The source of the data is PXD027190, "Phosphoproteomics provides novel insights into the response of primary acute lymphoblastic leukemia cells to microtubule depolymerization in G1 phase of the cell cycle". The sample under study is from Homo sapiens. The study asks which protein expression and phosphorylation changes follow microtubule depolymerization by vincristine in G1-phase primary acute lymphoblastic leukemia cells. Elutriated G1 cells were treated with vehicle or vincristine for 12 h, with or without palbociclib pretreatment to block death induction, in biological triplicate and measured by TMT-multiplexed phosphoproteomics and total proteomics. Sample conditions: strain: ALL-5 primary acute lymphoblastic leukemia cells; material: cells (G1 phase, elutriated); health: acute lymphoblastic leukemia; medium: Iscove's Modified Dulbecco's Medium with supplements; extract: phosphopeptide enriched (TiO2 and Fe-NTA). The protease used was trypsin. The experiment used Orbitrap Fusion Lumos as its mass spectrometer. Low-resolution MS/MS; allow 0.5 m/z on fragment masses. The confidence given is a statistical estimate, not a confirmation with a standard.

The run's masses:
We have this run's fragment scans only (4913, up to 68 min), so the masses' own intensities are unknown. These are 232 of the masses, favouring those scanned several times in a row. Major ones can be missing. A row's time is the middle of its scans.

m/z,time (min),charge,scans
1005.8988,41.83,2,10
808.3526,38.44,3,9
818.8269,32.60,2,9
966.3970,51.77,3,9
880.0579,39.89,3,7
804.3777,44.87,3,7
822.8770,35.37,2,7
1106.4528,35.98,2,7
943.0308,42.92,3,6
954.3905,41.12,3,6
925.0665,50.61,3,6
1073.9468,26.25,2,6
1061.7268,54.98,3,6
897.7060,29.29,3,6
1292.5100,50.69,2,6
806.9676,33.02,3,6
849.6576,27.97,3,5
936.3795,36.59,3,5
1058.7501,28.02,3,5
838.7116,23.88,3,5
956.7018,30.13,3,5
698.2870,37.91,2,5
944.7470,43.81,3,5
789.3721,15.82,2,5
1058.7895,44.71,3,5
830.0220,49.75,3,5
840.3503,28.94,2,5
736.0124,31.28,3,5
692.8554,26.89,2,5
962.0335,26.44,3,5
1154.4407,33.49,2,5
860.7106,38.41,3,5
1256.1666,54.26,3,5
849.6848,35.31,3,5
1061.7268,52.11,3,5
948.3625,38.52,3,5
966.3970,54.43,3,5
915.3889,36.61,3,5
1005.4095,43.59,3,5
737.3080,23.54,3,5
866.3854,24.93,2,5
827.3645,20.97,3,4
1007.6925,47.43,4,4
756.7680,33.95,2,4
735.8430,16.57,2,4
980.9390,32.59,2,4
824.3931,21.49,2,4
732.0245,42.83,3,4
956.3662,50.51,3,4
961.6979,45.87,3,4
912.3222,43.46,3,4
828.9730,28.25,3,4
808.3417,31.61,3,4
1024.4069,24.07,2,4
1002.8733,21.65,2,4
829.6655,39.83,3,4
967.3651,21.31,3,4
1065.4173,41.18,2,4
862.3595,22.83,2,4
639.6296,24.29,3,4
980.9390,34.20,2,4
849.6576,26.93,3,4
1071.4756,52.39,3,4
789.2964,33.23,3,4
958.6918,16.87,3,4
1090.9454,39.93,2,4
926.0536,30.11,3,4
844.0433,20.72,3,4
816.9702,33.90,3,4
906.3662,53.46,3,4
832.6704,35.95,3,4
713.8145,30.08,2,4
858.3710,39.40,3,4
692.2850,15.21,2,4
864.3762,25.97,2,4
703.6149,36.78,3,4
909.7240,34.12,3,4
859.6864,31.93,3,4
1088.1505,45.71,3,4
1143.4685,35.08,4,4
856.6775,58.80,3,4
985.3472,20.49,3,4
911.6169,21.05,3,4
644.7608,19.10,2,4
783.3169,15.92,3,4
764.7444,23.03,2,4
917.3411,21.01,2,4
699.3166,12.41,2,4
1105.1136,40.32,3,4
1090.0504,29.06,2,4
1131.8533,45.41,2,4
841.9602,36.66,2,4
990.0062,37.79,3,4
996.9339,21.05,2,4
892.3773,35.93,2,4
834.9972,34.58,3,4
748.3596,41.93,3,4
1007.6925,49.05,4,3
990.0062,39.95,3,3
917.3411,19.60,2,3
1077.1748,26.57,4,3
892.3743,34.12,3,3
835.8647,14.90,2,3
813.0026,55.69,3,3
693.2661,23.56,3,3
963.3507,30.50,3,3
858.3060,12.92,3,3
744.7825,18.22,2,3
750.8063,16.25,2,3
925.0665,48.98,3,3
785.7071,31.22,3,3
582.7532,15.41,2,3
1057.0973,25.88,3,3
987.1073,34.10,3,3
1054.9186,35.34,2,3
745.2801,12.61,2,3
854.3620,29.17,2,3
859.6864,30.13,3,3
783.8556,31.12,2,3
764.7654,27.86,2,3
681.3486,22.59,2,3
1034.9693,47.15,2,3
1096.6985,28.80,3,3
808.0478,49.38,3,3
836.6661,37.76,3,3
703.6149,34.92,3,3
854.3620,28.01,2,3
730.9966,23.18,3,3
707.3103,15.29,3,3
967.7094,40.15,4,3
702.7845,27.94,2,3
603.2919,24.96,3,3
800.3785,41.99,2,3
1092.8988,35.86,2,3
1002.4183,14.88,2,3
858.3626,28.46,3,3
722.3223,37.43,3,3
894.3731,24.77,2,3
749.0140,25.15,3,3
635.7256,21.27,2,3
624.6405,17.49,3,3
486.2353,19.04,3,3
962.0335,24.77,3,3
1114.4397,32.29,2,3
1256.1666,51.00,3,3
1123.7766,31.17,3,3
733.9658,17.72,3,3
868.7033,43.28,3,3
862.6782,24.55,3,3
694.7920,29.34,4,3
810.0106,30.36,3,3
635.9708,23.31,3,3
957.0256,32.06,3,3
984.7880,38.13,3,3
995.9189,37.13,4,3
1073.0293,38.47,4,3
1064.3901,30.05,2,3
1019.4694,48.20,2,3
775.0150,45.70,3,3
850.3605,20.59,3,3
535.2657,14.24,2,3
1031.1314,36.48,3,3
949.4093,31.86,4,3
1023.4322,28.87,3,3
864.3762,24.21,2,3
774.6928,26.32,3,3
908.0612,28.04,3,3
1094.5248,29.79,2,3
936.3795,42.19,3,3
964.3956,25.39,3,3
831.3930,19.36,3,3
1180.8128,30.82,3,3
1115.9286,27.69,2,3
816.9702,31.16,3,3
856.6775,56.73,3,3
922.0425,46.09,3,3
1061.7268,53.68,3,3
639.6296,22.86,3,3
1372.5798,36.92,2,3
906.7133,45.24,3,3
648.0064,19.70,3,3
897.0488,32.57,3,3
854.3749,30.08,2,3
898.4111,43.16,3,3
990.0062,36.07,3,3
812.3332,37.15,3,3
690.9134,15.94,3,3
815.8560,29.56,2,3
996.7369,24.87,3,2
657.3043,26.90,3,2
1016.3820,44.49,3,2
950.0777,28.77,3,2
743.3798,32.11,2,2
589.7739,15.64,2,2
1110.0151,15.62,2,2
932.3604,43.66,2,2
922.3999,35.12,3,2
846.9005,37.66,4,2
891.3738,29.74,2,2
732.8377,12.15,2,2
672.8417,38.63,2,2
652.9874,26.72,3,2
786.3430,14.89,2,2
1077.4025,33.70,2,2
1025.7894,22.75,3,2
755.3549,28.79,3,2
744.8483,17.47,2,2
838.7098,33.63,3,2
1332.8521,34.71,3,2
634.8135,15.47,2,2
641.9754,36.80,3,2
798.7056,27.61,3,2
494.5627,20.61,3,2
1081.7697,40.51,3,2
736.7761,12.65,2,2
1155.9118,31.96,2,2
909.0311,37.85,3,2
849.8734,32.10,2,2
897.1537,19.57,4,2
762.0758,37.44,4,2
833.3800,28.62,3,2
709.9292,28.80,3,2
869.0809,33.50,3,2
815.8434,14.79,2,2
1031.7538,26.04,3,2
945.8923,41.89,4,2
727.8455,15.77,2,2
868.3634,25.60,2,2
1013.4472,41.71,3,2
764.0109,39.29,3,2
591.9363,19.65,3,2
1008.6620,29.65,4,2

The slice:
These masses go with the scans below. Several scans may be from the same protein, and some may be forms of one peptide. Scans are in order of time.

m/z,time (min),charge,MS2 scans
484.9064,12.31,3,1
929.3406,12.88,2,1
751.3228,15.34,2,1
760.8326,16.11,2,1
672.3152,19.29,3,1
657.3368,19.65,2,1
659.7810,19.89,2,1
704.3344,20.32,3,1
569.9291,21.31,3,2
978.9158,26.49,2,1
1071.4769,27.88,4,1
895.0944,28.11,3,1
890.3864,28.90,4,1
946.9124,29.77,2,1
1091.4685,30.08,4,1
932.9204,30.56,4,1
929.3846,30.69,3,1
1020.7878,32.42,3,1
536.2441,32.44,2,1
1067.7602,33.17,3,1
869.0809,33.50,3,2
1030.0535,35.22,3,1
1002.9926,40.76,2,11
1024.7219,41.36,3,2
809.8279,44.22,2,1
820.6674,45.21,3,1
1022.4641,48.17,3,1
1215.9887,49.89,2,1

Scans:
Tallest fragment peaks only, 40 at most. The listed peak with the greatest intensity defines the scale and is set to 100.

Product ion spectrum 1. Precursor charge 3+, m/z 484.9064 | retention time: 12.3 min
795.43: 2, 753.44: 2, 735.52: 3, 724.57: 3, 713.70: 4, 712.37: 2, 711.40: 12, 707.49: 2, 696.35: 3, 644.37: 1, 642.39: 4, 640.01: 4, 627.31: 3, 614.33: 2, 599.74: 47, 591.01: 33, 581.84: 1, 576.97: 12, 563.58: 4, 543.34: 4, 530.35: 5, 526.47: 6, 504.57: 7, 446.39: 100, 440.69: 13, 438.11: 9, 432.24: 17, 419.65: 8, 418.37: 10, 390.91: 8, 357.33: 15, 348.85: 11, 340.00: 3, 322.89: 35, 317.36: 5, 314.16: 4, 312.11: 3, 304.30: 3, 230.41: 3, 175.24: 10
Assigned peaks:
- 175.24: y1 +R
- 304.30: y2 +E
- 644.37: y5 +PSR
- 322.89: y5 2+
- 504.57: y8 2+ +PVS[Phospho]
- 317.36: b1 +[TMT6plex]-S
- 446.39: b2 +E
- 543.34: b3 +P
- 642.39: b4 +V
- 640.01: b9 2+
- 530.35: y4-NH3
- 357.33: y6-H3PO4 2+
- 711.40: b5-H3PO4
- 526.47: b8-H3PO4 2+
- 591.01: b9-H3PO4 2+
- 418.37: a2
- 712.37: b5-H3PO4 iso1
Peptide call: [TMT6plex]-SEPVS[Phospho]PSRER, probability 98%
Protein: Myocyte-specific enhancer factor 2D (MEF2D, Q14814)

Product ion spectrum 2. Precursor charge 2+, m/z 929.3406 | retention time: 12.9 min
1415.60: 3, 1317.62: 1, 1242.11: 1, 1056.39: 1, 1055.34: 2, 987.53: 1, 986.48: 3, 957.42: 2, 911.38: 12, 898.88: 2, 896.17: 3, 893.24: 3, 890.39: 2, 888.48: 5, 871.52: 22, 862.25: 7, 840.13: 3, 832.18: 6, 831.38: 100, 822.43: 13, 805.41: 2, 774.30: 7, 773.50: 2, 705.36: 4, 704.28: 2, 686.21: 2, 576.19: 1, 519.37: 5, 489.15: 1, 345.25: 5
Assigned peaks:
- 519.37: y4
- 705.36: y6 +GE
- 345.25: b1 +[TMT6plex]-D
- 871.52: b6
- 986.48: b7 +D
- 774.30: y7-H3PO4
- 1056.39: y9-H3PO4
- 1415.60: y13-H3PO4
- 686.21: b5-H2O
- 773.50: b6-H3PO4
- 888.48: b7-H3PO4
- 1055.34: b8-H3PO4
Peptide call: [TMT6plex]-DGSSQS[Phospho]DS[Phospho]GEEQSR, probability 90%
Protein: Splicing factor Cactin (CACTIN, Q8WUQ7)

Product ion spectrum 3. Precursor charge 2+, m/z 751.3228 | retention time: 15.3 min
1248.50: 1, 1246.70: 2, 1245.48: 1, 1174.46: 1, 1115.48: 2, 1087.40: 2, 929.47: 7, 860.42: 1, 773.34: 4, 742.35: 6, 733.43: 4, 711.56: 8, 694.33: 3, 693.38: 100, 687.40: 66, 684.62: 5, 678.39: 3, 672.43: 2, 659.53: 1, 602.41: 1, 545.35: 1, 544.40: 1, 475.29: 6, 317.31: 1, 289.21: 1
Assigned peaks:
- 475.29: y4
- 545.35: b5
- 773.34: b9
- 860.42: b10 +S
- 544.40: y5-H3PO4
- 929.47: b11-H3PO4
- 1115.48: b12-H3PO4
- 742.35: prec-H2O 2+
Peptide call: [TMT6plex]-SGGGGGGGGSS[Phospho]WGGR, probability 90%
Protein: Heterogeneous nuclear ribonucleoprotein A0 (HNRNPA0, Q13151)

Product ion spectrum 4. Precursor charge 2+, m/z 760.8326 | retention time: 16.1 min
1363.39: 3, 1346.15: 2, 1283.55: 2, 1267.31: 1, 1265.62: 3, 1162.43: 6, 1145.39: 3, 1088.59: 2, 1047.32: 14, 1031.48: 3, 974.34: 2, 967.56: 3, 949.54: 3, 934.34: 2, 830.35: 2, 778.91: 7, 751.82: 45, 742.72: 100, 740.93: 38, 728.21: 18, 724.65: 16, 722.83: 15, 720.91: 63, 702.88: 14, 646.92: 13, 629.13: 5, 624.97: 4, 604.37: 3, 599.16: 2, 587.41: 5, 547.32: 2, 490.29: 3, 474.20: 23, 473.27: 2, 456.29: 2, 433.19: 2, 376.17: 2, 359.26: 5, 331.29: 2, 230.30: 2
Assigned peaks:
- 376.17: y4
- 433.19: y5 +G
- 490.29: y6 +G
- 547.32: y7 +G
- 604.37: y8 +G
- 1047.32: y11 +IY[Phospho]S
- 1162.43: y12 +D
- 474.20: b2 +[TMT6plex]-ED
- 587.41: b3 +I
- 830.35: b4 +Y[Phospho]
- 974.34: b6 +SG
- 1031.48: b7 +G
- 1088.59: b8 +G
- 473.27: y6-NH3
- 456.29: b2-H2O
- 331.29: a1
- 751.82: prec-H2O 2+
Peptide call: [TMT6plex]-EDIY[Phospho]SGGGGGGSR, probability 85%; else [TMT6plex]-EDIYS[Phospho]GGGGGGSR, probability 10%
Too few site-determining ions to place the modification firmly.
Protein: Heterogeneous nuclear ribonucleoprotein A0 (HNRNPA0, Q13151)

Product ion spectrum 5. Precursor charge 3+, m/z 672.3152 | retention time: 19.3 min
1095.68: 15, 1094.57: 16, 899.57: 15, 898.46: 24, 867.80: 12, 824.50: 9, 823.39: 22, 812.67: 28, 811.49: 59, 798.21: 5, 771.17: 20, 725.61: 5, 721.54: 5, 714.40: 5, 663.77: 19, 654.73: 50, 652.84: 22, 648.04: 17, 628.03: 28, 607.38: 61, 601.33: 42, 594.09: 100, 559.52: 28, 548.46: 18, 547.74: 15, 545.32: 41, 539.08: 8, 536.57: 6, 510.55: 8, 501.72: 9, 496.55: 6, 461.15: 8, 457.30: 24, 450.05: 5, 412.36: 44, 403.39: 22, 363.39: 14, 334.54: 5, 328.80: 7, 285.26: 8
Assigned peaks:
- 457.30: y4
- 714.40: y7 +ASV
- 811.49: y8 +P
- 898.46: y9 +S
- 450.05: y9 2+
- 1094.57: y11 +PV
- 547.74: y11 2+
- 334.54: b3 2+ +[TMT6plex]-RNS[Phospho]
- 559.52: b7 2+
- 328.80: b4-H3PO4 2+
- 823.39: b5-H3PO4
- 412.36: b5-H3PO4 2+
- 510.55: b7-H3PO4 2+
- 721.54: b11-H2O 2+
- 285.26: b3-H3PO4 2+ or y2-H2O
- 812.67: y8 iso1
- 824.50: b5-H3PO4 iso1
- 899.57: y9 iso1
Peptide call: [TMT6plex]-RNS[Phospho]SS[Phospho]PVSPASVPGQR, probability 75%; else [TMT6plex]-RNSS[Phospho]S[Phospho]PVSPASVPGQR, probability 15%
Too few site-determining ions to place the modification firmly.
Protein: Probable E3 ubiquitin-protein ligase IRF2BPL (IRF2BPL, Q9H1B7)

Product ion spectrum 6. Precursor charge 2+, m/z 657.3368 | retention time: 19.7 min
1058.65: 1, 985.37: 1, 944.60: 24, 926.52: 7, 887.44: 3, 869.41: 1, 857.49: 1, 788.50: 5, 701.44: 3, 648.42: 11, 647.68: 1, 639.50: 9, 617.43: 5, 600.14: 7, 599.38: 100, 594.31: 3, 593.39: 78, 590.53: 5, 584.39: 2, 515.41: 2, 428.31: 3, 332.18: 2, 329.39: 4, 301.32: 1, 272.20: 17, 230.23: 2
Assigned peaks:
- 272.20: y2 +PR
- 329.39: b1 +[TMT6plex]-V
- 869.41: y8-NH3
- 887.44: y9-H3PO4
- 584.39: b4-H2O
- 857.49: b7-H2O
- 944.60: b8-H3PO4
- 301.32: a1
- 648.42: prec-H2O 2+
Peptide call: [TMT6plex]-VVSSVSSS[Phospho]PR, probability 75%; else [TMT6plex]-VVSSVSS[Phospho]SPR, probability 10%; else [TMT6plex]-VVSSVS[Phospho]SSPR, probability 5%; else [TMT6plex]-VVSS[Phospho]VSSSPR, probability 5%
Too few site-determining ions to place the modification firmly.
Protein: Lysine-specific demethylase 5A (KDM5A, P29375)

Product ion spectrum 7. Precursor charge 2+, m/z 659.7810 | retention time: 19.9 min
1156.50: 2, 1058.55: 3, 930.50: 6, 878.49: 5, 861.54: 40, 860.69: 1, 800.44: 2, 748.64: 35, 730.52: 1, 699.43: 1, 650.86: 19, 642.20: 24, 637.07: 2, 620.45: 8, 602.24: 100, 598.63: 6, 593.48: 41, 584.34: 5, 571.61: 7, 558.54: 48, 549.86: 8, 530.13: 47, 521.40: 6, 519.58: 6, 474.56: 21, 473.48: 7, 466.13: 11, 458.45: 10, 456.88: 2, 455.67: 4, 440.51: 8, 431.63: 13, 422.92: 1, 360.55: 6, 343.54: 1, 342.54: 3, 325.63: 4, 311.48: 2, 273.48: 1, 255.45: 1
Assigned peaks:
- 458.45: y4
- 571.61: y5 +L
- 800.44: y7 +TQ
- 519.58: b2 +[TMT6plex]-C[Carbamidomethyl]E
- 620.45: b3 +T
- 748.64: b4 +Q
- 861.54: b5 +L
- 360.55: y4-H3PO4
- 440.51: y4-H2O
- 473.48: y5-H3PO4
- 930.50: b6-H3PO4
- 1058.55: b7-H3PO4
- 650.86: prec-H2O 2+
Peptide call: [TMT6plex]-C[Carbamidomethyl]ETQLS[Phospho]QGS, probability 90%; else [TMT6plex]-C[Carbamidomethyl]ETQLSQGS[Phospho], probability 10%
Too few site-determining ions to place the modification firmly.
Protein: Dedicator of cytokinesis protein 8 (DOCK8, Q8NF50)

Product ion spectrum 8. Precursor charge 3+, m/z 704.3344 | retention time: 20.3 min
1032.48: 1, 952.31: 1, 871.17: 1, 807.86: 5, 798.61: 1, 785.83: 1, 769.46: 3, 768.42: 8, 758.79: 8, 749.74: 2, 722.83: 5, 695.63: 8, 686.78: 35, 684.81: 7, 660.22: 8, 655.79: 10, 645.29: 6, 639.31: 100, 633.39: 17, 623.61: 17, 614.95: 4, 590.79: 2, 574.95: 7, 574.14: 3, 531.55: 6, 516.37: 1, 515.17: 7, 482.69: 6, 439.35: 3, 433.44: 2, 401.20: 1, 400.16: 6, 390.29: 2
Assigned peaks:
- 531.55: y9 2+
- 623.61: y11 2+ +PS
- 515.17: b3 +[TMT6plex]-STP
- 768.42: b6-H3PO4
- 807.86: b14-H3PO4 2+
- 769.46: b6-H3PO4 iso1
Peptide call: [TMT6plex]-STPLAS[Phospho]PSPSPGRS[Phospho]PQR, probability 65%; else [TMT6plex]-STPLASPS[Phospho]PSPGRS[Phospho]PQR, probability 10%; else [TMT6plex]-S[Phospho]TPLASPSPSPGRS[Phospho]PQR, probability 5%; else [TMT6plex]-STPLAS[Phospho]PSPS[Phospho]PGRSPQR, probability 5%
Too few site-determining ions to place the modification firmly.
Protein: Protein ELYS (AHCTF1, Q8WYP5)

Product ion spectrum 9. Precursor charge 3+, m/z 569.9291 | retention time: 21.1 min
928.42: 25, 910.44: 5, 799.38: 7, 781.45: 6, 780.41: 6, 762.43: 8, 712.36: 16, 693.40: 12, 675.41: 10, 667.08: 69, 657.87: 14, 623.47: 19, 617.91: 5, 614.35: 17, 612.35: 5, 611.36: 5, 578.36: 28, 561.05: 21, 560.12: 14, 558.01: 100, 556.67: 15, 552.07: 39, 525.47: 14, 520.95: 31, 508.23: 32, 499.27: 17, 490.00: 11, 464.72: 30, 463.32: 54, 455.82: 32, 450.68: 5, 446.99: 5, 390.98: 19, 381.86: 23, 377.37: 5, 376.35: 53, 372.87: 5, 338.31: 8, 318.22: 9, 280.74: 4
Assigned peaks:
- 376.35: y1 +K[TMT6plex]
- 463.32: y2 +S
- 578.36: y3 +D
- 693.40: y4 +D
- 780.41: y5 +S
- 390.98: y5 2+
- 712.36: b4
- 799.38: b5 +S
- 928.42: b6 +E
- 464.72: b6 2+
- 508.23: b7 2+ +S
- 623.47: b9 2+ +DD
- 667.08: b10 2+ +S
- 675.41: y4-H2O
- 762.43: y5-H2O
- 381.86: y5-H2O 2+
- 490.00: y7-H2O 2+
- 781.45: b5-H2O
- 910.44: b6-H2O
- 617.91: b10-H3PO4 2+
- 657.87: b10-H2O 2+
- 556.67: y8 2+ or b8-H2O 2+
- 614.35: b4-H3PO4 or b9-H2O 2+
- 377.37: y1 iso1
Peptide call: [TMT6plex]-SLS[Phospho]DSESDDSK[TMT6plex], probability 50%; else [TMT6plex]-S[Phospho]LSDSESDDSK[TMT6plex], probability 45%
Too few site-determining ions to place the modification firmly.
Protein: Chromobox protein homolog 3 (CBX3, Q13185)

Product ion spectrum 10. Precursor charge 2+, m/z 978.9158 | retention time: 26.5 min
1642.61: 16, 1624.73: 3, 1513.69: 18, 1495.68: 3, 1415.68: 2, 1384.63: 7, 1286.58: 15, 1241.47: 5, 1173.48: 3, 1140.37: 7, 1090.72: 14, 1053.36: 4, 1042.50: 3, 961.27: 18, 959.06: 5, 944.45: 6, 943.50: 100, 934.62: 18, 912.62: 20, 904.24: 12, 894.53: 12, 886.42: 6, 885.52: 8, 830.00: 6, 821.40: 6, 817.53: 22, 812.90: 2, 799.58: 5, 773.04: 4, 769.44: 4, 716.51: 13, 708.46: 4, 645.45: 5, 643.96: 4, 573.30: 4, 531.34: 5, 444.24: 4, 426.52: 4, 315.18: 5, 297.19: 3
Assigned peaks:
- 444.24: y3 +LRR
- 573.30: y4 +E
- 769.44: b3 +[TMT6plex]-S[Phospho]Y[Phospho]E
- 1384.63: b7
- 1513.69: b8 +E
- 1286.58: b7-H3PO4
- 1415.68: b8-H3PO4
- 1495.68: b8-H2O
Peptide call: [TMT6plex]-S[Phospho]Y[Phospho]EWNEWELRR, probability 90%
Protein: Cilia- and flagella-associated protein 206 (CFAP206, Q8IYR0)

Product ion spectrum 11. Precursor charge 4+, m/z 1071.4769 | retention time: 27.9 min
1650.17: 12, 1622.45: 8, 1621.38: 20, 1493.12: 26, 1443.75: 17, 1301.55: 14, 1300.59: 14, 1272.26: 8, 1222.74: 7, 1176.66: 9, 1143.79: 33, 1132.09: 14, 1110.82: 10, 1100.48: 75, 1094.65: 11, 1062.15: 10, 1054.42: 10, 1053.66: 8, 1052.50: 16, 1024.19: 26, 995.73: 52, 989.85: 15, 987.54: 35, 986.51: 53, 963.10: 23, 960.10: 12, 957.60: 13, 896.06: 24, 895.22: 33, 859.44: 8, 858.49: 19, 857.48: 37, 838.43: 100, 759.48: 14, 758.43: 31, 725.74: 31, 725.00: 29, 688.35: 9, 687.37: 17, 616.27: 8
Assigned peaks:
- 725.00: y10 2+
- 895.22: y13 2+ +NPE
- 1024.19: y15 2+ +EE
- 1443.75: y22 2+
- 616.27: b4
- 687.37: b5 +A
- 758.43: b6 +A
- 857.48: b7 +V
- 986.51: b8 +E
- 1300.59: b11 +GPC[Carbamidomethyl]
- 1222.74: y19-H3PO4 2+
- 688.35: b5 iso1
- 759.48: b6 iso1
- 858.49: b7 iso1
- 987.54: b8 iso1
- 1301.55: b11 iso1
Peptide call: [TMT6plex]-EGEAAAVEGPC[Carbamidomethyl]PSQES[Phospho]LSQEENPEPTEDERSEEK[TMT6plex], probability 30%; else [TMT6plex]-EGEAAAVEGPC[Carbamidomethyl]PSQESLS[Phospho]QEENPEPTEDERSEEK[TMT6plex], probability 30%; else [TMT6plex]-EGEAAAVEGPC[Carbamidomethyl]PS[Phospho]QESLSQEENPEPTEDERSEEK[TMT6plex], probability 20%; else [TMT6plex]-EGEAAAVEGPC[Carbamidomethyl]PSQESLSQEENPEPTEDERS[Phospho]EEK[TMT6plex], probability 5%
Too few site-determining ions to place the modification firmly.
Protein: RNA N(6)-adenosine-methyltransferase METTL16 (METTL16, Q86W50)

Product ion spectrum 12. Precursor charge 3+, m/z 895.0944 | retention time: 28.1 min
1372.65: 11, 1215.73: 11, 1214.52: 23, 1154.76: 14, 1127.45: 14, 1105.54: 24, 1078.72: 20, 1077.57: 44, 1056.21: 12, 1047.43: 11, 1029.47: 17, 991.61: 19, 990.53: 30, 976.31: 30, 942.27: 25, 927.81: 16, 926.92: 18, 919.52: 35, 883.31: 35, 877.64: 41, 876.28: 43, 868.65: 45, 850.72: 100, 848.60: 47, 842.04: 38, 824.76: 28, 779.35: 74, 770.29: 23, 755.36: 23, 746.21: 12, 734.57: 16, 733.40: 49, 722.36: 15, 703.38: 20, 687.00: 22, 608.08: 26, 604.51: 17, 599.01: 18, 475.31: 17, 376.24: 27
Assigned peaks:
- 376.24: y1 +K[TMT6plex]
- 475.31: y2 +V
- 604.51: y3 +E
- 733.40: y4 +E
- 848.60: y5 +D
- 919.52: y6 +A
- 990.53: y7 +A
- 1077.57: y8 +S
- 1214.52: y9 +H
- 608.08: y9 2+
- 1372.65: y11 +GT
- 687.00: y11 2+
- 722.36: y12 2+ +A
- 779.35: y13 2+ +L
- 942.27: y16 2+ +NPD
- 1127.45: b8
- 883.31: b15 2+
- 976.31: b17 2+ +AD
- 1154.76: b20 2+ +EEV
- 703.38: b5-H3PO4
- 1029.47: b8-H3PO4
- 755.36: b13-H3PO4 2+
- 926.92: b17-H3PO4 2+
- 1056.21: b19-H3PO4 2+
- 734.57: y4 iso1
- 1078.72: y8 iso1
Peptide call: [TMT6plex]-VMSSS[Phospho]NPDLAGTHSAADEEVK[TMT6plex], probability 50%; else [TMT6plex]-VMSS[Phospho]SNPDLAGTHSAADEEVK[TMT6plex], probability 35%; else [TMT6plex]-VMS[Phospho]SSNPDLAGTHSAADEEVK[TMT6plex], probability 10%
Too few site-determining ions to place the modification firmly.
Protein: Dedicator of cytokinesis protein 8 (DOCK8, Q8NF50)

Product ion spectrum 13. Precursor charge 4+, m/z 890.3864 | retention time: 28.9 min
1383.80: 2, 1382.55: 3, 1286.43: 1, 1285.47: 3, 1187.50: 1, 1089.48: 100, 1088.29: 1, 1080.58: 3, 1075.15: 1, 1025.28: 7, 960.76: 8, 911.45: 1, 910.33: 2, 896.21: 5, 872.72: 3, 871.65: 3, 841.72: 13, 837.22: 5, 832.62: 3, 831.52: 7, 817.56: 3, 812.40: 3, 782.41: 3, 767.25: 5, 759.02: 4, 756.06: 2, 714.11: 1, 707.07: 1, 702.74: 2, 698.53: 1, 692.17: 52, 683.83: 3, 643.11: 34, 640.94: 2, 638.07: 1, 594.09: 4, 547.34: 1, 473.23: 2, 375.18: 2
Assigned peaks:
- 1285.47: y11
- 1382.55: y12 +P
- 692.17: y12 2+
- 831.52: b9 2+
- 896.21: b10 2+ +E
- 960.76: b11 2+ +E
- 1025.28: b12 2+ +E
- 1089.48: b13 2+ +Q
- 473.23: y4-NH3
- 812.40: y8-H3PO4
- 1187.50: y11-H3PO4
- 643.11: y12-H3PO4 2+ or y11 2+
- 1286.43: y11 iso1
Peptide call: [TMT6plex]-K[TMT6plex]WENEEEEEEEEQPPPT[Phospho]PVS[Phospho]GEEGR, probability 99%
Protein: Voltage-gated hydrogen channel 1 (HVCN1, Q96D96)

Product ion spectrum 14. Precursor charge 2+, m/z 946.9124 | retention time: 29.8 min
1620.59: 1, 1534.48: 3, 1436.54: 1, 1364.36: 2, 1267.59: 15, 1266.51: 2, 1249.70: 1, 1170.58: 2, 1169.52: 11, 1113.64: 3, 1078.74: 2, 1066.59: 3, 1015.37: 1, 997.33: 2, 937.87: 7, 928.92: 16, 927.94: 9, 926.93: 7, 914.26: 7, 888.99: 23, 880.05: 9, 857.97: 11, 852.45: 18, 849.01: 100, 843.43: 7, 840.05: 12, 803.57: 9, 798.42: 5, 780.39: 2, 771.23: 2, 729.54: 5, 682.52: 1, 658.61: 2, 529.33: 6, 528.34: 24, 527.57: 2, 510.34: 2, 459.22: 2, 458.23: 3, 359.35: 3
Assigned peaks:
- 359.35: y3 +LAR
- 458.23: y4 +V
- 658.61: y6 +EA
- 729.54: y7 +A
- 1113.64: y10 +GC[Carbamidomethyl]S[Phospho]
- 1267.59: y12 +PG
- 780.39: b5
- 997.33: b7 +GC[Carbamidomethyl]
- 1534.48: b12
- 798.42: y8-H3PO4
- 1169.52: y12-H3PO4
- 1249.70: y12-H2O
- 528.34: b3-H3PO4
- 682.52: b5-H3PO4
- 1066.59: b8-H3PO4
- 1266.51: b10-H3PO4
- 1436.54: b12-H3PO4
- 937.87: prec-H2O 2+
Peptide call: [TMT6plex]-TQS[Phospho]PGGC[Carbamidomethyl]S[Phospho]AEAVLAR, probability 98%
Protein: Protein HEXIM2 (HEXIM2, Q96MH2)

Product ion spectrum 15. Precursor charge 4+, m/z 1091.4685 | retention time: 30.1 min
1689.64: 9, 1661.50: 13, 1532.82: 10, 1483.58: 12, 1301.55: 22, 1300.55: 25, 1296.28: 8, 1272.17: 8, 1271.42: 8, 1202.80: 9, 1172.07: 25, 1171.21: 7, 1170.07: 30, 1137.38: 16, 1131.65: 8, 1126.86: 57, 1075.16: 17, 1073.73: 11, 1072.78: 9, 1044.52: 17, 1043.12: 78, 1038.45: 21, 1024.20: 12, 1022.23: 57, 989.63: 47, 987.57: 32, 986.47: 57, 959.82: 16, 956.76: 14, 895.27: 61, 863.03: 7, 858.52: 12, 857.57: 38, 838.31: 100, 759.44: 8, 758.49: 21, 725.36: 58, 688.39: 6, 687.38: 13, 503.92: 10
Assigned peaks:
- 503.92: y6 2+
- 895.27: y13 2+
- 959.82: y14 2+ +E
- 1024.20: y15 2+ +E
- 1131.65: y17 2+ +SQ
- 1271.42: y19 2+ +S[Phospho]L
- 1483.58: y22 2+ +S[Phospho]QE
- 989.63: y22 3+
- 1022.23: y23 3+ +P
- 1689.64: y26 2+ +GPC[Carbamidomethyl]
- 1126.86: y26 3+
- 1202.80: y28 3+ +VE
- 687.38: b5
- 758.49: b6 +A
- 857.57: b7 +V
- 986.47: b8 +E
- 1300.55: b11 +GPC[Carbamidomethyl]
- 1296.28: b22-H3PO4 2+
- 1075.16: y24 3+ or y25-H3PO4 3+
- 688.39: b5 iso1
- 759.44: b6 iso1
- 858.52: b7 iso1
- 987.57: b8 iso1
- 1301.55: b11 iso1
Peptide call: [TMT6plex]-EGEAAAVEGPC[Carbamidomethyl]PS[Phospho]QES[Phospho]LSQEENPEPTEDERSEEK[TMT6plex], probability 40%; else [TMT6plex]-EGEAAAVEGPC[Carbamidomethyl]PS[Phospho]QESLS[Phospho]QEENPEPTEDERSEEK[TMT6plex], probability 25%; else [TMT6plex]-EGEAAAVEGPC[Carbamidomethyl]PSQES[Phospho]LS[Phospho]QEENPEPTEDERSEEK[TMT6plex], probability 15%
Too few site-determining ions to place the modification firmly.
Protein: RNA N(6)-adenosine-methyltransferase METTL16 (METTL16, Q86W50), if the peptide is right

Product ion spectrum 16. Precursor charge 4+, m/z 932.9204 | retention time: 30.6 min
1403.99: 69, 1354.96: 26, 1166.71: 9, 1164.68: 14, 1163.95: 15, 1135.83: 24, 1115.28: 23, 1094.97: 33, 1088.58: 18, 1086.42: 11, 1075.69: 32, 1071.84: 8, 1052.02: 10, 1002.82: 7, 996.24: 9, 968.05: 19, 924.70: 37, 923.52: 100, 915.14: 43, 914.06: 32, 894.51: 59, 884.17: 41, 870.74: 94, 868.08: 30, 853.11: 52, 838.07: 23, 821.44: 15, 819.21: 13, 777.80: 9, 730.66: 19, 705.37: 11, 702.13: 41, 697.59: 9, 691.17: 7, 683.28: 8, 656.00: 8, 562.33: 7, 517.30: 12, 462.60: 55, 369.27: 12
Assigned peaks:
- 369.27: y3 +PPR
- 697.59: y6 +EAQ
- 923.52: y8 +PE
- 702.13: y13 2+
- 730.66: y14 2+ +G
- 996.24: y19 2+
- 777.80: y22 3+ +PSR
- 853.11: y24 3+ +PQ
- 1071.84: y30 3+
- 517.30: b3 +[TMT6plex]-GTE
- 968.05: b16 2+
- 1135.83: b19 2+ +S[Phospho]PA
- 1403.99: b25 2+
- 683.28: b5-H3PO4
- 894.51: b8-H3PO4
- 1002.82: b17-H3PO4 2+
- 1086.42: b19-H3PO4 2+
- 1115.28: b20-H3PO4 2+
- 1354.96: b25-H3PO4 2+
- 1163.95: b20 2+ or b21-H3PO4 2+
- 924.70: y8 iso1
Peptide call: [TMT6plex]-GTEPS[Phospho]PGGT[Phospho]PQPSRPVS[Phospho]PAGPPEGVPEEAQPPR, probability 60%; else [TMT6plex]-GTEPS[Phospho]PGGTPQPS[Phospho]RPVS[Phospho]PAGPPEGVPEEAQPPR, probability 10%; else [TMT6plex]-GTEPS[Phospho]PGGT[Phospho]PQPS[Phospho]RPVSPAGPPEGVPEEAQPPR, probability 5%
Too few site-determining ions to place the modification firmly.
Protein: B-cell CLL/lymphoma 7 protein family member C (BCL7C, Q8WUZ0), if the peptide is right

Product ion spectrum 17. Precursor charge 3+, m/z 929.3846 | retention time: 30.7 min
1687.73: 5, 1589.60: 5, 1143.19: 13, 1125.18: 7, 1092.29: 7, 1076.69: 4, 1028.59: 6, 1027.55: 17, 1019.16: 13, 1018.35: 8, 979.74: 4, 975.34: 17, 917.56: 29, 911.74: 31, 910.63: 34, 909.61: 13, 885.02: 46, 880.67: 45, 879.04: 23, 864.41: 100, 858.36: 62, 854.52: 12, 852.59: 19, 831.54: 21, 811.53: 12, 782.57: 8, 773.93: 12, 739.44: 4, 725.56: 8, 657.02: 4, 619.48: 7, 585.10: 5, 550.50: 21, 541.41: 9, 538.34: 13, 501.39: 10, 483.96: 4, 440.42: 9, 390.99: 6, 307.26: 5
Assigned peaks:
- 538.34: y4
- 811.53: y7 +SAD
- 1027.55: y9 +SE
- 1687.73: y15
- 550.50: b8 2+
- 739.44: b12 2+
- 880.67: b14 2+ +S[Phospho]D
- 1125.18: b19 2+
- 1589.60: y15-H3PO4
- 307.26: b4-H3PO4 2+
- 440.42: b6-H2O 2+
- 501.39: b8-H3PO4 2+
- 541.41: b8-H2O 2+
- 657.02: b11-H2O 2+
- 773.93: b13-H3PO4 2+
- 831.54: b14-H3PO4 2+
- 1018.35: b18-H3PO4 2+
- 1028.59: y9 iso1
Peptide call: [TMT6plex]-RS[Phospho]SASVSDSSGFS[Phospho]DSESADSLYR, probability 15%; else [TMT6plex]-RSS[Phospho]ASVSDSSGFS[Phospho]DSESADSLYR, probability 15%; else [TMT6plex]-RS[Phospho]SAS[Phospho]VSDSSGFSDSESADSLYR, probability 10%; else [TMT6plex]-RSS[Phospho]AS[Phospho]VSDSSGFSDSESADSLYR, probability 10%
Too few site-determining ions to place the modification firmly.
Protein: Regulator of cell cycle RGCC (RGCC, Q9H4X1), if the peptide is right

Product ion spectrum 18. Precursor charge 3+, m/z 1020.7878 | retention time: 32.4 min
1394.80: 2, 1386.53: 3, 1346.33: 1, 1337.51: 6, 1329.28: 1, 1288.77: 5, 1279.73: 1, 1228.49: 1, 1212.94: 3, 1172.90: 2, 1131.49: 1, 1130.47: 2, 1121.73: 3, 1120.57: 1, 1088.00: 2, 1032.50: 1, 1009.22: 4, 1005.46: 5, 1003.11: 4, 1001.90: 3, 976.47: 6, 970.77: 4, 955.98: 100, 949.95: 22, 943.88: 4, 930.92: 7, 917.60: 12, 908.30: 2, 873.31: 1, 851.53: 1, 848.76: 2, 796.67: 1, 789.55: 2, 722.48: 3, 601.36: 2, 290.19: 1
Assigned peaks:
- 601.36: y5
- 1005.46: y9
- 722.48: b4
- 1386.53: b20 2+
- 1009.22: y16-H3PO4 2+
- 1130.47: b8-H3PO4
- 1337.51: b20-H3PO4 2+
- 1131.49: b8-H3PO4 iso1
Peptide call: [TMT6plex]-SYLEGS[Phospho]S[Phospho]DNQLK[TMT6plex]DSESTPVDDR, probability 85%
Protein: Probable ATP-dependent RNA helicase DDX20 (DDX20, Q9UHI6)

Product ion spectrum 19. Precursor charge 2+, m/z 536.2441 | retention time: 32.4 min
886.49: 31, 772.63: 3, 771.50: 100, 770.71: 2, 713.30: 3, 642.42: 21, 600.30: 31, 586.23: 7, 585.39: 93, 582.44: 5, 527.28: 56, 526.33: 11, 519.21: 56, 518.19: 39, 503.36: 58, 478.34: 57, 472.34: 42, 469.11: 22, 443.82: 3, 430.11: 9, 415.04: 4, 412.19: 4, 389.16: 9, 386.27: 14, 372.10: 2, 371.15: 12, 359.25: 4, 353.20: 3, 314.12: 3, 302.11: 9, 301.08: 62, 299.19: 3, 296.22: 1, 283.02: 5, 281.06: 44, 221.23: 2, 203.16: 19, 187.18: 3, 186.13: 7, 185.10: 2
Assigned peaks:
- 186.13: y1 +S[Phospho]
- 301.08: y2 +D
- 430.11: y3 +E
- 600.30: y5 +LG
- 713.30: y6 +I
- 359.25: b1 +[TMT6plex]-E
- 472.34: b2 +I
- 585.39: b3 +L
- 642.42: b4 +G
- 771.50: b5 +E
- 886.49: b6 +D
- 203.16: y2-H3PO4
- 283.02: y2-H2O
- 412.19: y3-H2O
- 389.16: y4-H3PO4
- 469.11: y4-H2O
- 527.28: prec-H2O 2+
- 586.23: b3 iso1
- 772.63: b5 iso1
Peptide call: [TMT6plex]-EILGEDS[Phospho], probability 99%
Protein: Dual specificity mitogen-activated protein kinase kinase 3 (MAP2K3, P46734)

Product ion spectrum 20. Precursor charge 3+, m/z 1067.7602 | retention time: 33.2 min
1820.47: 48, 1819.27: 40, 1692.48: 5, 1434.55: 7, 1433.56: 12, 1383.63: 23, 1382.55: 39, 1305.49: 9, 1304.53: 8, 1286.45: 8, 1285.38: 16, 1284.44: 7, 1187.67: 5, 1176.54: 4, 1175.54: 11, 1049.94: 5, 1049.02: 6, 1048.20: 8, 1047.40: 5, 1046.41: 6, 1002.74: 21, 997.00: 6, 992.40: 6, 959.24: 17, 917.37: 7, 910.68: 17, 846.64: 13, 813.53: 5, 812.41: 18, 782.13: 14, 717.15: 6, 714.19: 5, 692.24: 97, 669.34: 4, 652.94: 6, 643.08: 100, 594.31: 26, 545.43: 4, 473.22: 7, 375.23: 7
Against scan 13, this peptide measures about 357.26 Da lighter. Shared peaks include that scan's y11, y12 and y12 2+. Moved by the same mass, divided by the ion's charge: scan 13's b9 2+ to 652.94 (b8 2+ here), b11 2+ to 782.13 (b10 2+ here), b12 2+ to 846.64 (b11 2+ here), b13 2+ to 910.68 (b12 2+ here).
Assigned peaks:
- 714.19: y6
- 1285.38: y11
- 1382.55: y12 +P
- 692.24: y12 2+
- 917.37: b5
- 1046.41: b6 +E
- 1175.54: b7 +E
- 1304.53: b8 +E
- 652.94: b8 2+
- 1433.56: b9 +E
- 782.13: b10 2+ +E
- 846.64: b11 2+ +E
- 910.68: b12 2+ +Q
- 959.24: b13 2+ +P
- 473.22: y4-NH3
- 812.41: y8-H3PO4
- 1187.67: y11-H3PO4
- 594.31: y11-H3PO4 2+
- 1284.44: y12-H3PO4
- 643.08: y12-H3PO4 2+ or y11 2+
- 813.53: y8-H3PO4 iso1
- 1047.40: b6 iso1
- 1176.54: b7 iso1
- 1286.45: y11 iso1
- 1383.63: y12 iso1
- 1434.55: b9 iso1
Peptide call: [TMT6plex]-WENEEEEEEEEQPPPT[Phospho]PVS[Phospho]GEEGR, probability 99%
Protein: Voltage-gated hydrogen channel 1 (HVCN1, Q96D96)

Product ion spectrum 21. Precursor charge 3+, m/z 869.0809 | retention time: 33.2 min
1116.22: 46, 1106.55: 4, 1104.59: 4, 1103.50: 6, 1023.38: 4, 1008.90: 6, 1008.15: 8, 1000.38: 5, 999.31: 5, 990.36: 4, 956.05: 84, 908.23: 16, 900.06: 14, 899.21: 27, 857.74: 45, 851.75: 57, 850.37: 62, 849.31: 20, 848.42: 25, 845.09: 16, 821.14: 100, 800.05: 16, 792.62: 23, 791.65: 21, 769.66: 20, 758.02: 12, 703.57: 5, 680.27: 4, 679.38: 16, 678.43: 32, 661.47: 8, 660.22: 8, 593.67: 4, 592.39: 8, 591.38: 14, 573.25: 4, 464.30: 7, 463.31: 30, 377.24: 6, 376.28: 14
Assigned peaks:
- 376.28: y1 +K[TMT6plex]
- 463.31: y2 +S
- 591.38: y3 +Q
- 678.43: y4 +S
- 990.36: b7
- 1103.50: b8 +L
- 857.74: b13 2+
- 908.23: b14 2+ +T
- 1008.15: b16 2+ +LS
- 661.47: y4-NH3
- 848.42: b13-H2O 2+
- 1106.55: b18-H2O 2+
- 791.65: y5 or b12-H2O 2+
- 464.30: y2 iso1
- 679.38: y4 iso1
- 1104.59: b8 iso1
Peptide call: [TMT6plex]-NSADDEELTNDS[Phospho]LTLSQSK[TMT6plex], probability 60%; else [TMT6plex]-NSADDEELTNDSLT[Phospho]LSQSK[TMT6plex], probability 15%; else [TMT6plex]-NSADDEELT[Phospho]NDSLTLSQSK[TMT6plex], probability 10%
Too few site-determining ions to place the modification firmly.
Protein: PHD finger protein 14 (PHF14, O94880)

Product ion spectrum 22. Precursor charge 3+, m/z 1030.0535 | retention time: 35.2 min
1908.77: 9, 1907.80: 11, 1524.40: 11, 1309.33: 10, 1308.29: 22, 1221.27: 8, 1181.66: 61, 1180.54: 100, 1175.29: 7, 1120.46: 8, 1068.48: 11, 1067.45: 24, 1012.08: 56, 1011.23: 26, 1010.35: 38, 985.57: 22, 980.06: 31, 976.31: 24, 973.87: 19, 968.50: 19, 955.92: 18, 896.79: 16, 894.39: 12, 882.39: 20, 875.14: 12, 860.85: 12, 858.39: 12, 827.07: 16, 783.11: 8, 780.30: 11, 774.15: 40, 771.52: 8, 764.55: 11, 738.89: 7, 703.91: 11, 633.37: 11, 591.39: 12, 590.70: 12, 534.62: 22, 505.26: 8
Assigned peaks:
- 1120.46: y9
- 1221.27: y10 +T
- 1308.29: y11 +S
- 1524.40: y13 +SE
- 505.26: b2 +[TMT6plex]-FQ
- 633.37: b3 +Q
- 780.30: b4 +M[Oxidation]
- 1067.45: b7 +GDD
- 1180.54: b8 +L
- 703.91: b10 2+ +PE
- 783.11: b12 2+ +SA
- 774.15: b12-H2O 2+
- 882.39: b14-H2O 2+ or b14-NH3 2+
- 1068.48: b7 iso1
- 1181.66: b8 iso1
- 1309.33: y11 iso1
Peptide call: [TMT6plex]-FQQM[Oxidation]GDDLPESASESTEESDS[Phospho]EDDD, probability 25%; else [TMT6plex]-FQQM[Oxidation]GDDLPESASESTEES[Phospho]DSEDDD, probability 25%; else [TMT6plex]-FQQM[Oxidation]GDDLPESASES[Phospho]TEESDSEDDD, probability 15%; else [TMT6plex]-FQQM[Oxidation]GDDLPESAS[Phospho]ESTEESDSEDDD, probability 10%
Too few site-determining ions to place the modification firmly.
Protein: mRNA turnover protein 4 homolog (MRTO4, Q9UKD2), if the peptide is right

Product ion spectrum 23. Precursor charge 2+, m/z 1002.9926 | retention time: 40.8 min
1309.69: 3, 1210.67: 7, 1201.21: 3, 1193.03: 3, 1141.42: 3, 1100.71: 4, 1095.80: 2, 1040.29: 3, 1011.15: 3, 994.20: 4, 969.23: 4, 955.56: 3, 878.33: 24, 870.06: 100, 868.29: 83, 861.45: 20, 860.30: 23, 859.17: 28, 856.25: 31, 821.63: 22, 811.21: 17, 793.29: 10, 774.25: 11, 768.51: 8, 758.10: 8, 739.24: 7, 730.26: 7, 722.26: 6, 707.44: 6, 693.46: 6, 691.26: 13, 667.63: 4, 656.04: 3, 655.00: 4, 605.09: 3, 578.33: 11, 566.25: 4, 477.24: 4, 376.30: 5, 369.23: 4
Assigned peaks: no ion series assigned
Peptide call: no reliable match

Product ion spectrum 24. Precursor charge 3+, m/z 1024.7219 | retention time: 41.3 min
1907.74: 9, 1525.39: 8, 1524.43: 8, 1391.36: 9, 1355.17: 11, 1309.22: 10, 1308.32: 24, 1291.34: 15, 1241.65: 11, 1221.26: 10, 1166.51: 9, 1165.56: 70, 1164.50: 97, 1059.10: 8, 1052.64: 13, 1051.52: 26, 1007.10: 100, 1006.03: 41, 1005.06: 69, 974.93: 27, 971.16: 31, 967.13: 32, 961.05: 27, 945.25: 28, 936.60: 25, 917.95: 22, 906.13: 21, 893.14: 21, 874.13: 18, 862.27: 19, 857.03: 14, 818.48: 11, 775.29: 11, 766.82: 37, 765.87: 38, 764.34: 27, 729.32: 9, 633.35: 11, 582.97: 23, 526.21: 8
Assigned peaks:
- 862.27: y7
- 1221.26: y10 +TEE
- 1308.32: y11 +S
- 1524.43: y13 +SE
- 633.35: b3 +[TMT6plex]-FQQ
- 936.60: b6 +MGD
- 1051.52: b7 +D
- 526.21: b7 2+
- 1164.50: b8 +L
- 582.97: b8 2+
- 775.29: b12 2+
- 818.48: b13 2+ +S
- 1355.17: b22 2+
- 893.14: y8-H3PO4
- 765.87: b12-H2O 2+
- 874.13: b14-H2O 2+
- 1241.65: b21-H3PO4 2+
- 764.34: b4 or y7-H3PO4
- 1052.64: b7 iso1
- 1165.56: b8 iso1
- 1309.22: y11 iso1
- 1525.39: y13 iso1
Peptide call: [TMT6plex]-FQQMGDDLPESASESTEES[Phospho]DSEDDD, probability 30%; else [TMT6plex]-FQQMGDDLPESASESTEESDS[Phospho]EDDD, probability 25%; else [TMT6plex]-FQQMGDDLPES[Phospho]ASESTEESDSEDDD, probability 10%; else [TMT6plex]-FQQMGDDLPESASES[Phospho]TEESDSEDDD, probability 10%
Too few site-determining ions to place the modification firmly.
Protein: mRNA turnover protein 4 homolog (MRTO4, Q9UKD2), if the peptide is right

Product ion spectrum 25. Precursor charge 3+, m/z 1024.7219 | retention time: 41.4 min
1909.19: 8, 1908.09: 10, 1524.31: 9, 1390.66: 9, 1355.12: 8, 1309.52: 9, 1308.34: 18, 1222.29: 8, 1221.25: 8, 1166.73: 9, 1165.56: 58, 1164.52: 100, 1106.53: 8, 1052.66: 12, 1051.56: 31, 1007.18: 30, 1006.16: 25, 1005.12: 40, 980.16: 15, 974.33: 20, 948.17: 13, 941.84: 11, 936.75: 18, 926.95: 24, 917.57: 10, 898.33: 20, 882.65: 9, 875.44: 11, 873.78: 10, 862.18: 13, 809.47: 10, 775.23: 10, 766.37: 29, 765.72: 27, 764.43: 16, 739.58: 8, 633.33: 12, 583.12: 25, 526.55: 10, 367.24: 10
Assigned peaks:
- 633.33: b3 +[TMT6plex]-FQQ
- 764.43: b4 +M
- 1051.56: b7 +GDD
- 526.55: b7 2+
- 1164.52: b8 +L
- 1390.66: b10 +PE
- 1355.12: b22 2+
- 765.72: b12-H3PO4 2+
- 809.47: b13-H3PO4 2+
- 873.78: b14-H3PO4 2+
- 917.57: b15-H3PO4 2+
- 1052.66: b7 iso1
- 1165.56: b8 iso1
Peptide call: [TMT6plex]-FQQMGDDLPES[Phospho]ASESTEESDSEDDD, probability 25%; else [TMT6plex]-FQQMGDDLPESAS[Phospho]ESTEESDSEDDD, probability 25%; else [TMT6plex]-FQQMGDDLPESASESTEESDS[Phospho]EDDD, probability 20%; else [TMT6plex]-FQQMGDDLPESASESTEES[Phospho]DSEDDD, probability 15%
Too few site-determining ions to place the modification firmly.
Protein: mRNA turnover protein 4 homolog (MRTO4, Q9UKD2), if the peptide is right

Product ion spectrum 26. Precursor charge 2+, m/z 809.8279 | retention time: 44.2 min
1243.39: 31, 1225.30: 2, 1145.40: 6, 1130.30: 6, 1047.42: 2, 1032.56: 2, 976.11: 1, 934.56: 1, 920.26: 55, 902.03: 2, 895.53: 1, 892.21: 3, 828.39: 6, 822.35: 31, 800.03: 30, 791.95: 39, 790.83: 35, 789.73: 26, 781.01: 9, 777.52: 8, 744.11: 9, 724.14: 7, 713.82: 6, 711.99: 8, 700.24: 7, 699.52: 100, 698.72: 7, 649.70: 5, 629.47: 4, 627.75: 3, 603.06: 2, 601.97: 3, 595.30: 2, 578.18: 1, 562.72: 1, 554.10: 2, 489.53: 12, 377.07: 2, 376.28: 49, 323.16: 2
Assigned peaks: no ion series assigned
Peptide call: not identified

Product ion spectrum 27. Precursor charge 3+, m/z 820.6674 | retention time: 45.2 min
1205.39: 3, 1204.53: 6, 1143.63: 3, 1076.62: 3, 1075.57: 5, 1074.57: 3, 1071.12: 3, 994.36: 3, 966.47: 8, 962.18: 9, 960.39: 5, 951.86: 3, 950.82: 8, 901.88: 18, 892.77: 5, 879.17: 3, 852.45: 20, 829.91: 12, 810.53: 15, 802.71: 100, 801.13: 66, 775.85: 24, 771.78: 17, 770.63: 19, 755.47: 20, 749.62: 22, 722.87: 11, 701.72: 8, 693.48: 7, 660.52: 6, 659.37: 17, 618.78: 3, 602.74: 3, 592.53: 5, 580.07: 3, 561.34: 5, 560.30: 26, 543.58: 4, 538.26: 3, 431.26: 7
Assigned peaks:
- 431.26: y3 +QQR
- 560.30: y4 +E
- 659.37: y5 +V
- 960.39: y8 +DGE
- 693.48: y11 2+ +ES[Phospho]E
- 749.62: y12 2+ +L
- 1075.57: b7
- 1204.53: b8 +E
- 950.82: b14 2+
- 1143.63: b17 2+ +EQQ
- 701.72: b10-H3PO4 2+
- 852.45: b13-H3PO4 2+
- 966.47: b15-H3PO4 2+
- 561.34: y4 iso1
- 660.52: y5 iso1
- 1076.62: b7 iso1
- 1205.39: b8 iso1
Peptide call: [TMT6plex]-ASMS[Phospho]EFLES[Phospho]EDGEVEQQR, probability 50%; else [TMT6plex]-AS[Phospho]MSEFLES[Phospho]EDGEVEQQR, probability 40%
Too few site-determining ions to place the modification firmly.
Protein: Polycomb protein SUZ12 (SUZ12, Q15022)

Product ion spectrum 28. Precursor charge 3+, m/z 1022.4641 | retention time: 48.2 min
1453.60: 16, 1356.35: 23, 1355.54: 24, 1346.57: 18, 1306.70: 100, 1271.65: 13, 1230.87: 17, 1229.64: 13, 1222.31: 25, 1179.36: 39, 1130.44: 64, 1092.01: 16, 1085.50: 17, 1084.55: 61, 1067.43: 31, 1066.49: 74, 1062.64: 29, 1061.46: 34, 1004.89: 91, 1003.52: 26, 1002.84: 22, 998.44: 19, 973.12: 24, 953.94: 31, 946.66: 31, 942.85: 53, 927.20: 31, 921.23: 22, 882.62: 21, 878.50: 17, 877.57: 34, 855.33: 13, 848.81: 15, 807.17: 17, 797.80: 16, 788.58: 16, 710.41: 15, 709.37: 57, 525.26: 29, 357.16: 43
Assigned peaks:
- 357.16: y4
- 525.26: y6 +PA
- 709.37: y8 +PS
- 877.57: y10 +PA
- 1061.46: y12 +PS
- 1229.64: y14 +PA
- 1453.60: y16 +GS[Phospho]
- 1084.55: b8
- 1179.36: b21 2+
- 1066.49: b8-H2O
- 953.94: b17-H3PO4 2+
- 1130.44: b21-H3PO4 2+
- 1222.31: b23-H3PO4 2+
- 1002.84: b17 2+ or b18-H3PO4 2+
- 1355.54: b25 2+ or y16-H3PO4
- 710.41: y8 iso1
- 878.50: y10 iso1
- 1062.64: y12 iso1
- 1067.43: b8-H2O iso1
- 1085.50: b8 iso1
Peptide call: [TMT6plex]-STS[Phospho]PSDSLPC[Carbamidomethyl]SLAGS[Phospho]PAPSPAPSPAPAGL, probability 35%; else [TMT6plex]-STS[Phospho]PSDSLPC[Carbamidomethyl]S[Phospho]LAGSPAPSPAPSPAPAGL, probability 10%; else [TMT6plex]-STSPS[Phospho]DSLPC[Carbamidomethyl]SLAGS[Phospho]PAPSPAPSPAPAGL, probability 10%; else [TMT6plex]-S[Phospho]TSPSDSLPC[Carbamidomethyl]SLAGS[Phospho]PAPSPAPSPAPAGL, probability 5%
Too few site-determining ions to place the modification firmly.
Protein: Krueppel-like factor 16 (KLF16, Q9BXK1), if the peptide is right

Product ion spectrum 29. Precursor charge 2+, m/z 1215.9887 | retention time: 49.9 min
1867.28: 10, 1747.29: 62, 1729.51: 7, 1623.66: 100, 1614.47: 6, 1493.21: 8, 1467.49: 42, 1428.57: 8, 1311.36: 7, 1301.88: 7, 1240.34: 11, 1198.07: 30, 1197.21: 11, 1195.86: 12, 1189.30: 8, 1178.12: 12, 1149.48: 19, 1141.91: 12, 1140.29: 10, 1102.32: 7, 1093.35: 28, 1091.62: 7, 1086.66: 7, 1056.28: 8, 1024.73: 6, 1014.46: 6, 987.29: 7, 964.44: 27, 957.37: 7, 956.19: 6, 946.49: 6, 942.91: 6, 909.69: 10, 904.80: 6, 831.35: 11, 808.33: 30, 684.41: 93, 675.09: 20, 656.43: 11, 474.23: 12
Assigned peaks:
- 808.33: y6
- 964.44: y8 +GV
- 1093.35: y9 +E
- 1240.34: y10 +F
- 1747.29: y14
- 474.23: b2 +[TMT6plex]-ED
- 684.41: b4 +PL
- 909.69: b6 +PQ
- 1024.73: b7 +D
- 1467.49: b10 +S[Phospho]FE
- 1623.66: b12 +GV
- 675.09: y5-H2O
- 946.49: y8-H2O
- 1729.51: y14-H2O
- 656.43: a4
Peptide call: [TMT6plex]-EDPLPQDS[Phospho]FEGVDEDEWD, probability 90%
Protein: Coronin-7 (CORO7, P57737)

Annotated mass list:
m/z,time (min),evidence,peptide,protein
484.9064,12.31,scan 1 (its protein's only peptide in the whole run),[TMT6plex]-SEPVS[Phospho]PSRER,MEF2D (rests on one peptide)
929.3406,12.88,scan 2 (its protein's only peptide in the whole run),[TMT6plex]-DGSSQS[Phospho]DS[Phospho]GEEQSR,CACTIN (rests on one peptide)
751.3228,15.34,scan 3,[TMT6plex]-SGGGGGGGGSS[Phospho]WGGR,HNRNPA0
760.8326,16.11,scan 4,[TMT6plex]-EDIY[Phospho]SGGGGGGSR (site uncertain),HNRNPA0
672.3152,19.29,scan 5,[TMT6plex]-RNS[Phospho]SS[Phospho]PVSPASVPGQR (site uncertain),IRF2BPL
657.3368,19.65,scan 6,[TMT6plex]-VVSSVSSS[Phospho]PR (site uncertain),KDM5A
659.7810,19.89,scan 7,[TMT6plex]-C[Carbamidomethyl]ETQLS[Phospho]QGS (site uncertain),DOCK8
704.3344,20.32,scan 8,[TMT6plex]-STPLAS[Phospho]PSPSPGRS[Phospho]PQR (site uncertain),AHCTF1
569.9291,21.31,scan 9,[TMT6plex]-SLS[Phospho]DSESDDSK[TMT6plex] (site uncertain),CBX3
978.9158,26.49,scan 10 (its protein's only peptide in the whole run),[TMT6plex]-S[Phospho]Y[Phospho]EWNEWELRR,CFAP206 (rests on one peptide)
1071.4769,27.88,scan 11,[TMT6plex]-EGEAAAVEGPC[Carbamidomethyl]PSQES[Phospho]LSQEENPEPTEDERSEEK[TMT6plex] (site uncertain),METTL16
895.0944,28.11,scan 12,[TMT6plex]-VMSSS[Phospho]NPDLAGTHSAADEEVK[TMT6plex] (site uncertain),DOCK8
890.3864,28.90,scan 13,[TMT6plex]-K[TMT6plex]WENEEEEEEEEQPPPT[Phospho]PVS[Phospho]GEEGR,HVCN1
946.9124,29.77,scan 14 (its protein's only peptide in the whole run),[TMT6plex]-TQS[Phospho]PGGC[Carbamidomethyl]S[Phospho]AEAVLAR,HEXIM2 (rests on one peptide)
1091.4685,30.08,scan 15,[TMT6plex]-EGEAAAVEGPC[Carbamidomethyl]PS[Phospho]QES[Phospho]LSQEENPEPTEDERSEEK[TMT6plex] (only a guess),"METTL16, if the peptide is right"
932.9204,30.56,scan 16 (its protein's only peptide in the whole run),[TMT6plex]-GTEPS[Phospho]PGGT[Phospho]PQPSRPVS[Phospho]PAGPPEGVPEEAQPPR (uncertain),"BCL7C, if the peptide is right (rests on one peptide)"
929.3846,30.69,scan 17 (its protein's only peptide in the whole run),[TMT6plex]-RS[Phospho]SASVSDSSGFS[Phospho]DSESADSLYR (only a guess),"RGCC, if the peptide is right (rests on one peptide)"
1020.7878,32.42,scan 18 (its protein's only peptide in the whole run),[TMT6plex]-SYLEGS[Phospho]S[Phospho]DNQLK[TMT6plex]DSESTPVDDR,DDX20 (rests on one peptide)
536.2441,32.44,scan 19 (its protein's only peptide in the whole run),[TMT6plex]-EILGEDS[Phospho],MAP2K3 (rests on one peptide)
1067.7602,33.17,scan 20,[TMT6plex]-WENEEEEEEEEQPPPT[Phospho]PVS[Phospho]GEEGR,HVCN1
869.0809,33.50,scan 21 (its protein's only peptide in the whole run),[TMT6plex]-NSADDEELTNDS[Phospho]LTLSQSK[TMT6plex] (site uncertain),PHF14 (rests on one peptide)
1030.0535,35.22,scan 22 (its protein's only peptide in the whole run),[TMT6plex]-FQQM[Oxidation]GDDLPESASESTEESDS[Phospho]EDDD (only a guess),"MRTO4, if the peptide is right (rests on one peptide)"
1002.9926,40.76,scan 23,unlabelled,-
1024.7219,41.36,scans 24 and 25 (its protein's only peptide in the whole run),[TMT6plex]-FQQMGDDLPESASESTEES[Phospho]DSEDDD (only a guess),"MRTO4, if the peptide is right (rests on one peptide)"
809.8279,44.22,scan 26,unlabelled,-
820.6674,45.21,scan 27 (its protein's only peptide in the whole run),[TMT6plex]-ASMS[Phospho]EFLES[Phospho]EDGEVEQQR (site uncertain),SUZ12 (rests on one peptide)
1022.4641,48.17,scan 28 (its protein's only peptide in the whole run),[TMT6plex]-STS[Phospho]PSDSLPC[Carbamidomethyl]SLAGS[Phospho]PAPSPAPSPAPAGL (only a guess),"KLF16, if the peptide is right (rests on one peptide)"
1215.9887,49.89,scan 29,[TMT6plex]-EDPLPQDS[Phospho]FEGVDEDEWD,CORO7

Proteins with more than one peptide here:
- Scans 3 and 4: 2 peptides of Heterogeneous nuclear ribonucleoprotein A0 (HNRNPA0, Q13151). These scans cover residues 177-189 and 270-284 of its 305 residues.
- Scans 7 and 12: 2 peptides of Dedicator of cytokinesis protein 8 (DOCK8, Q8NF50). These scans cover residues 900-920 and 2091-2099 of its 2099 residues.
- Scans 13 and 20: 2 peptides of Voltage-gated hydrogen channel 1 (HVCN1, Q96D96). These scans cover residues 44-68 of its 273 residues.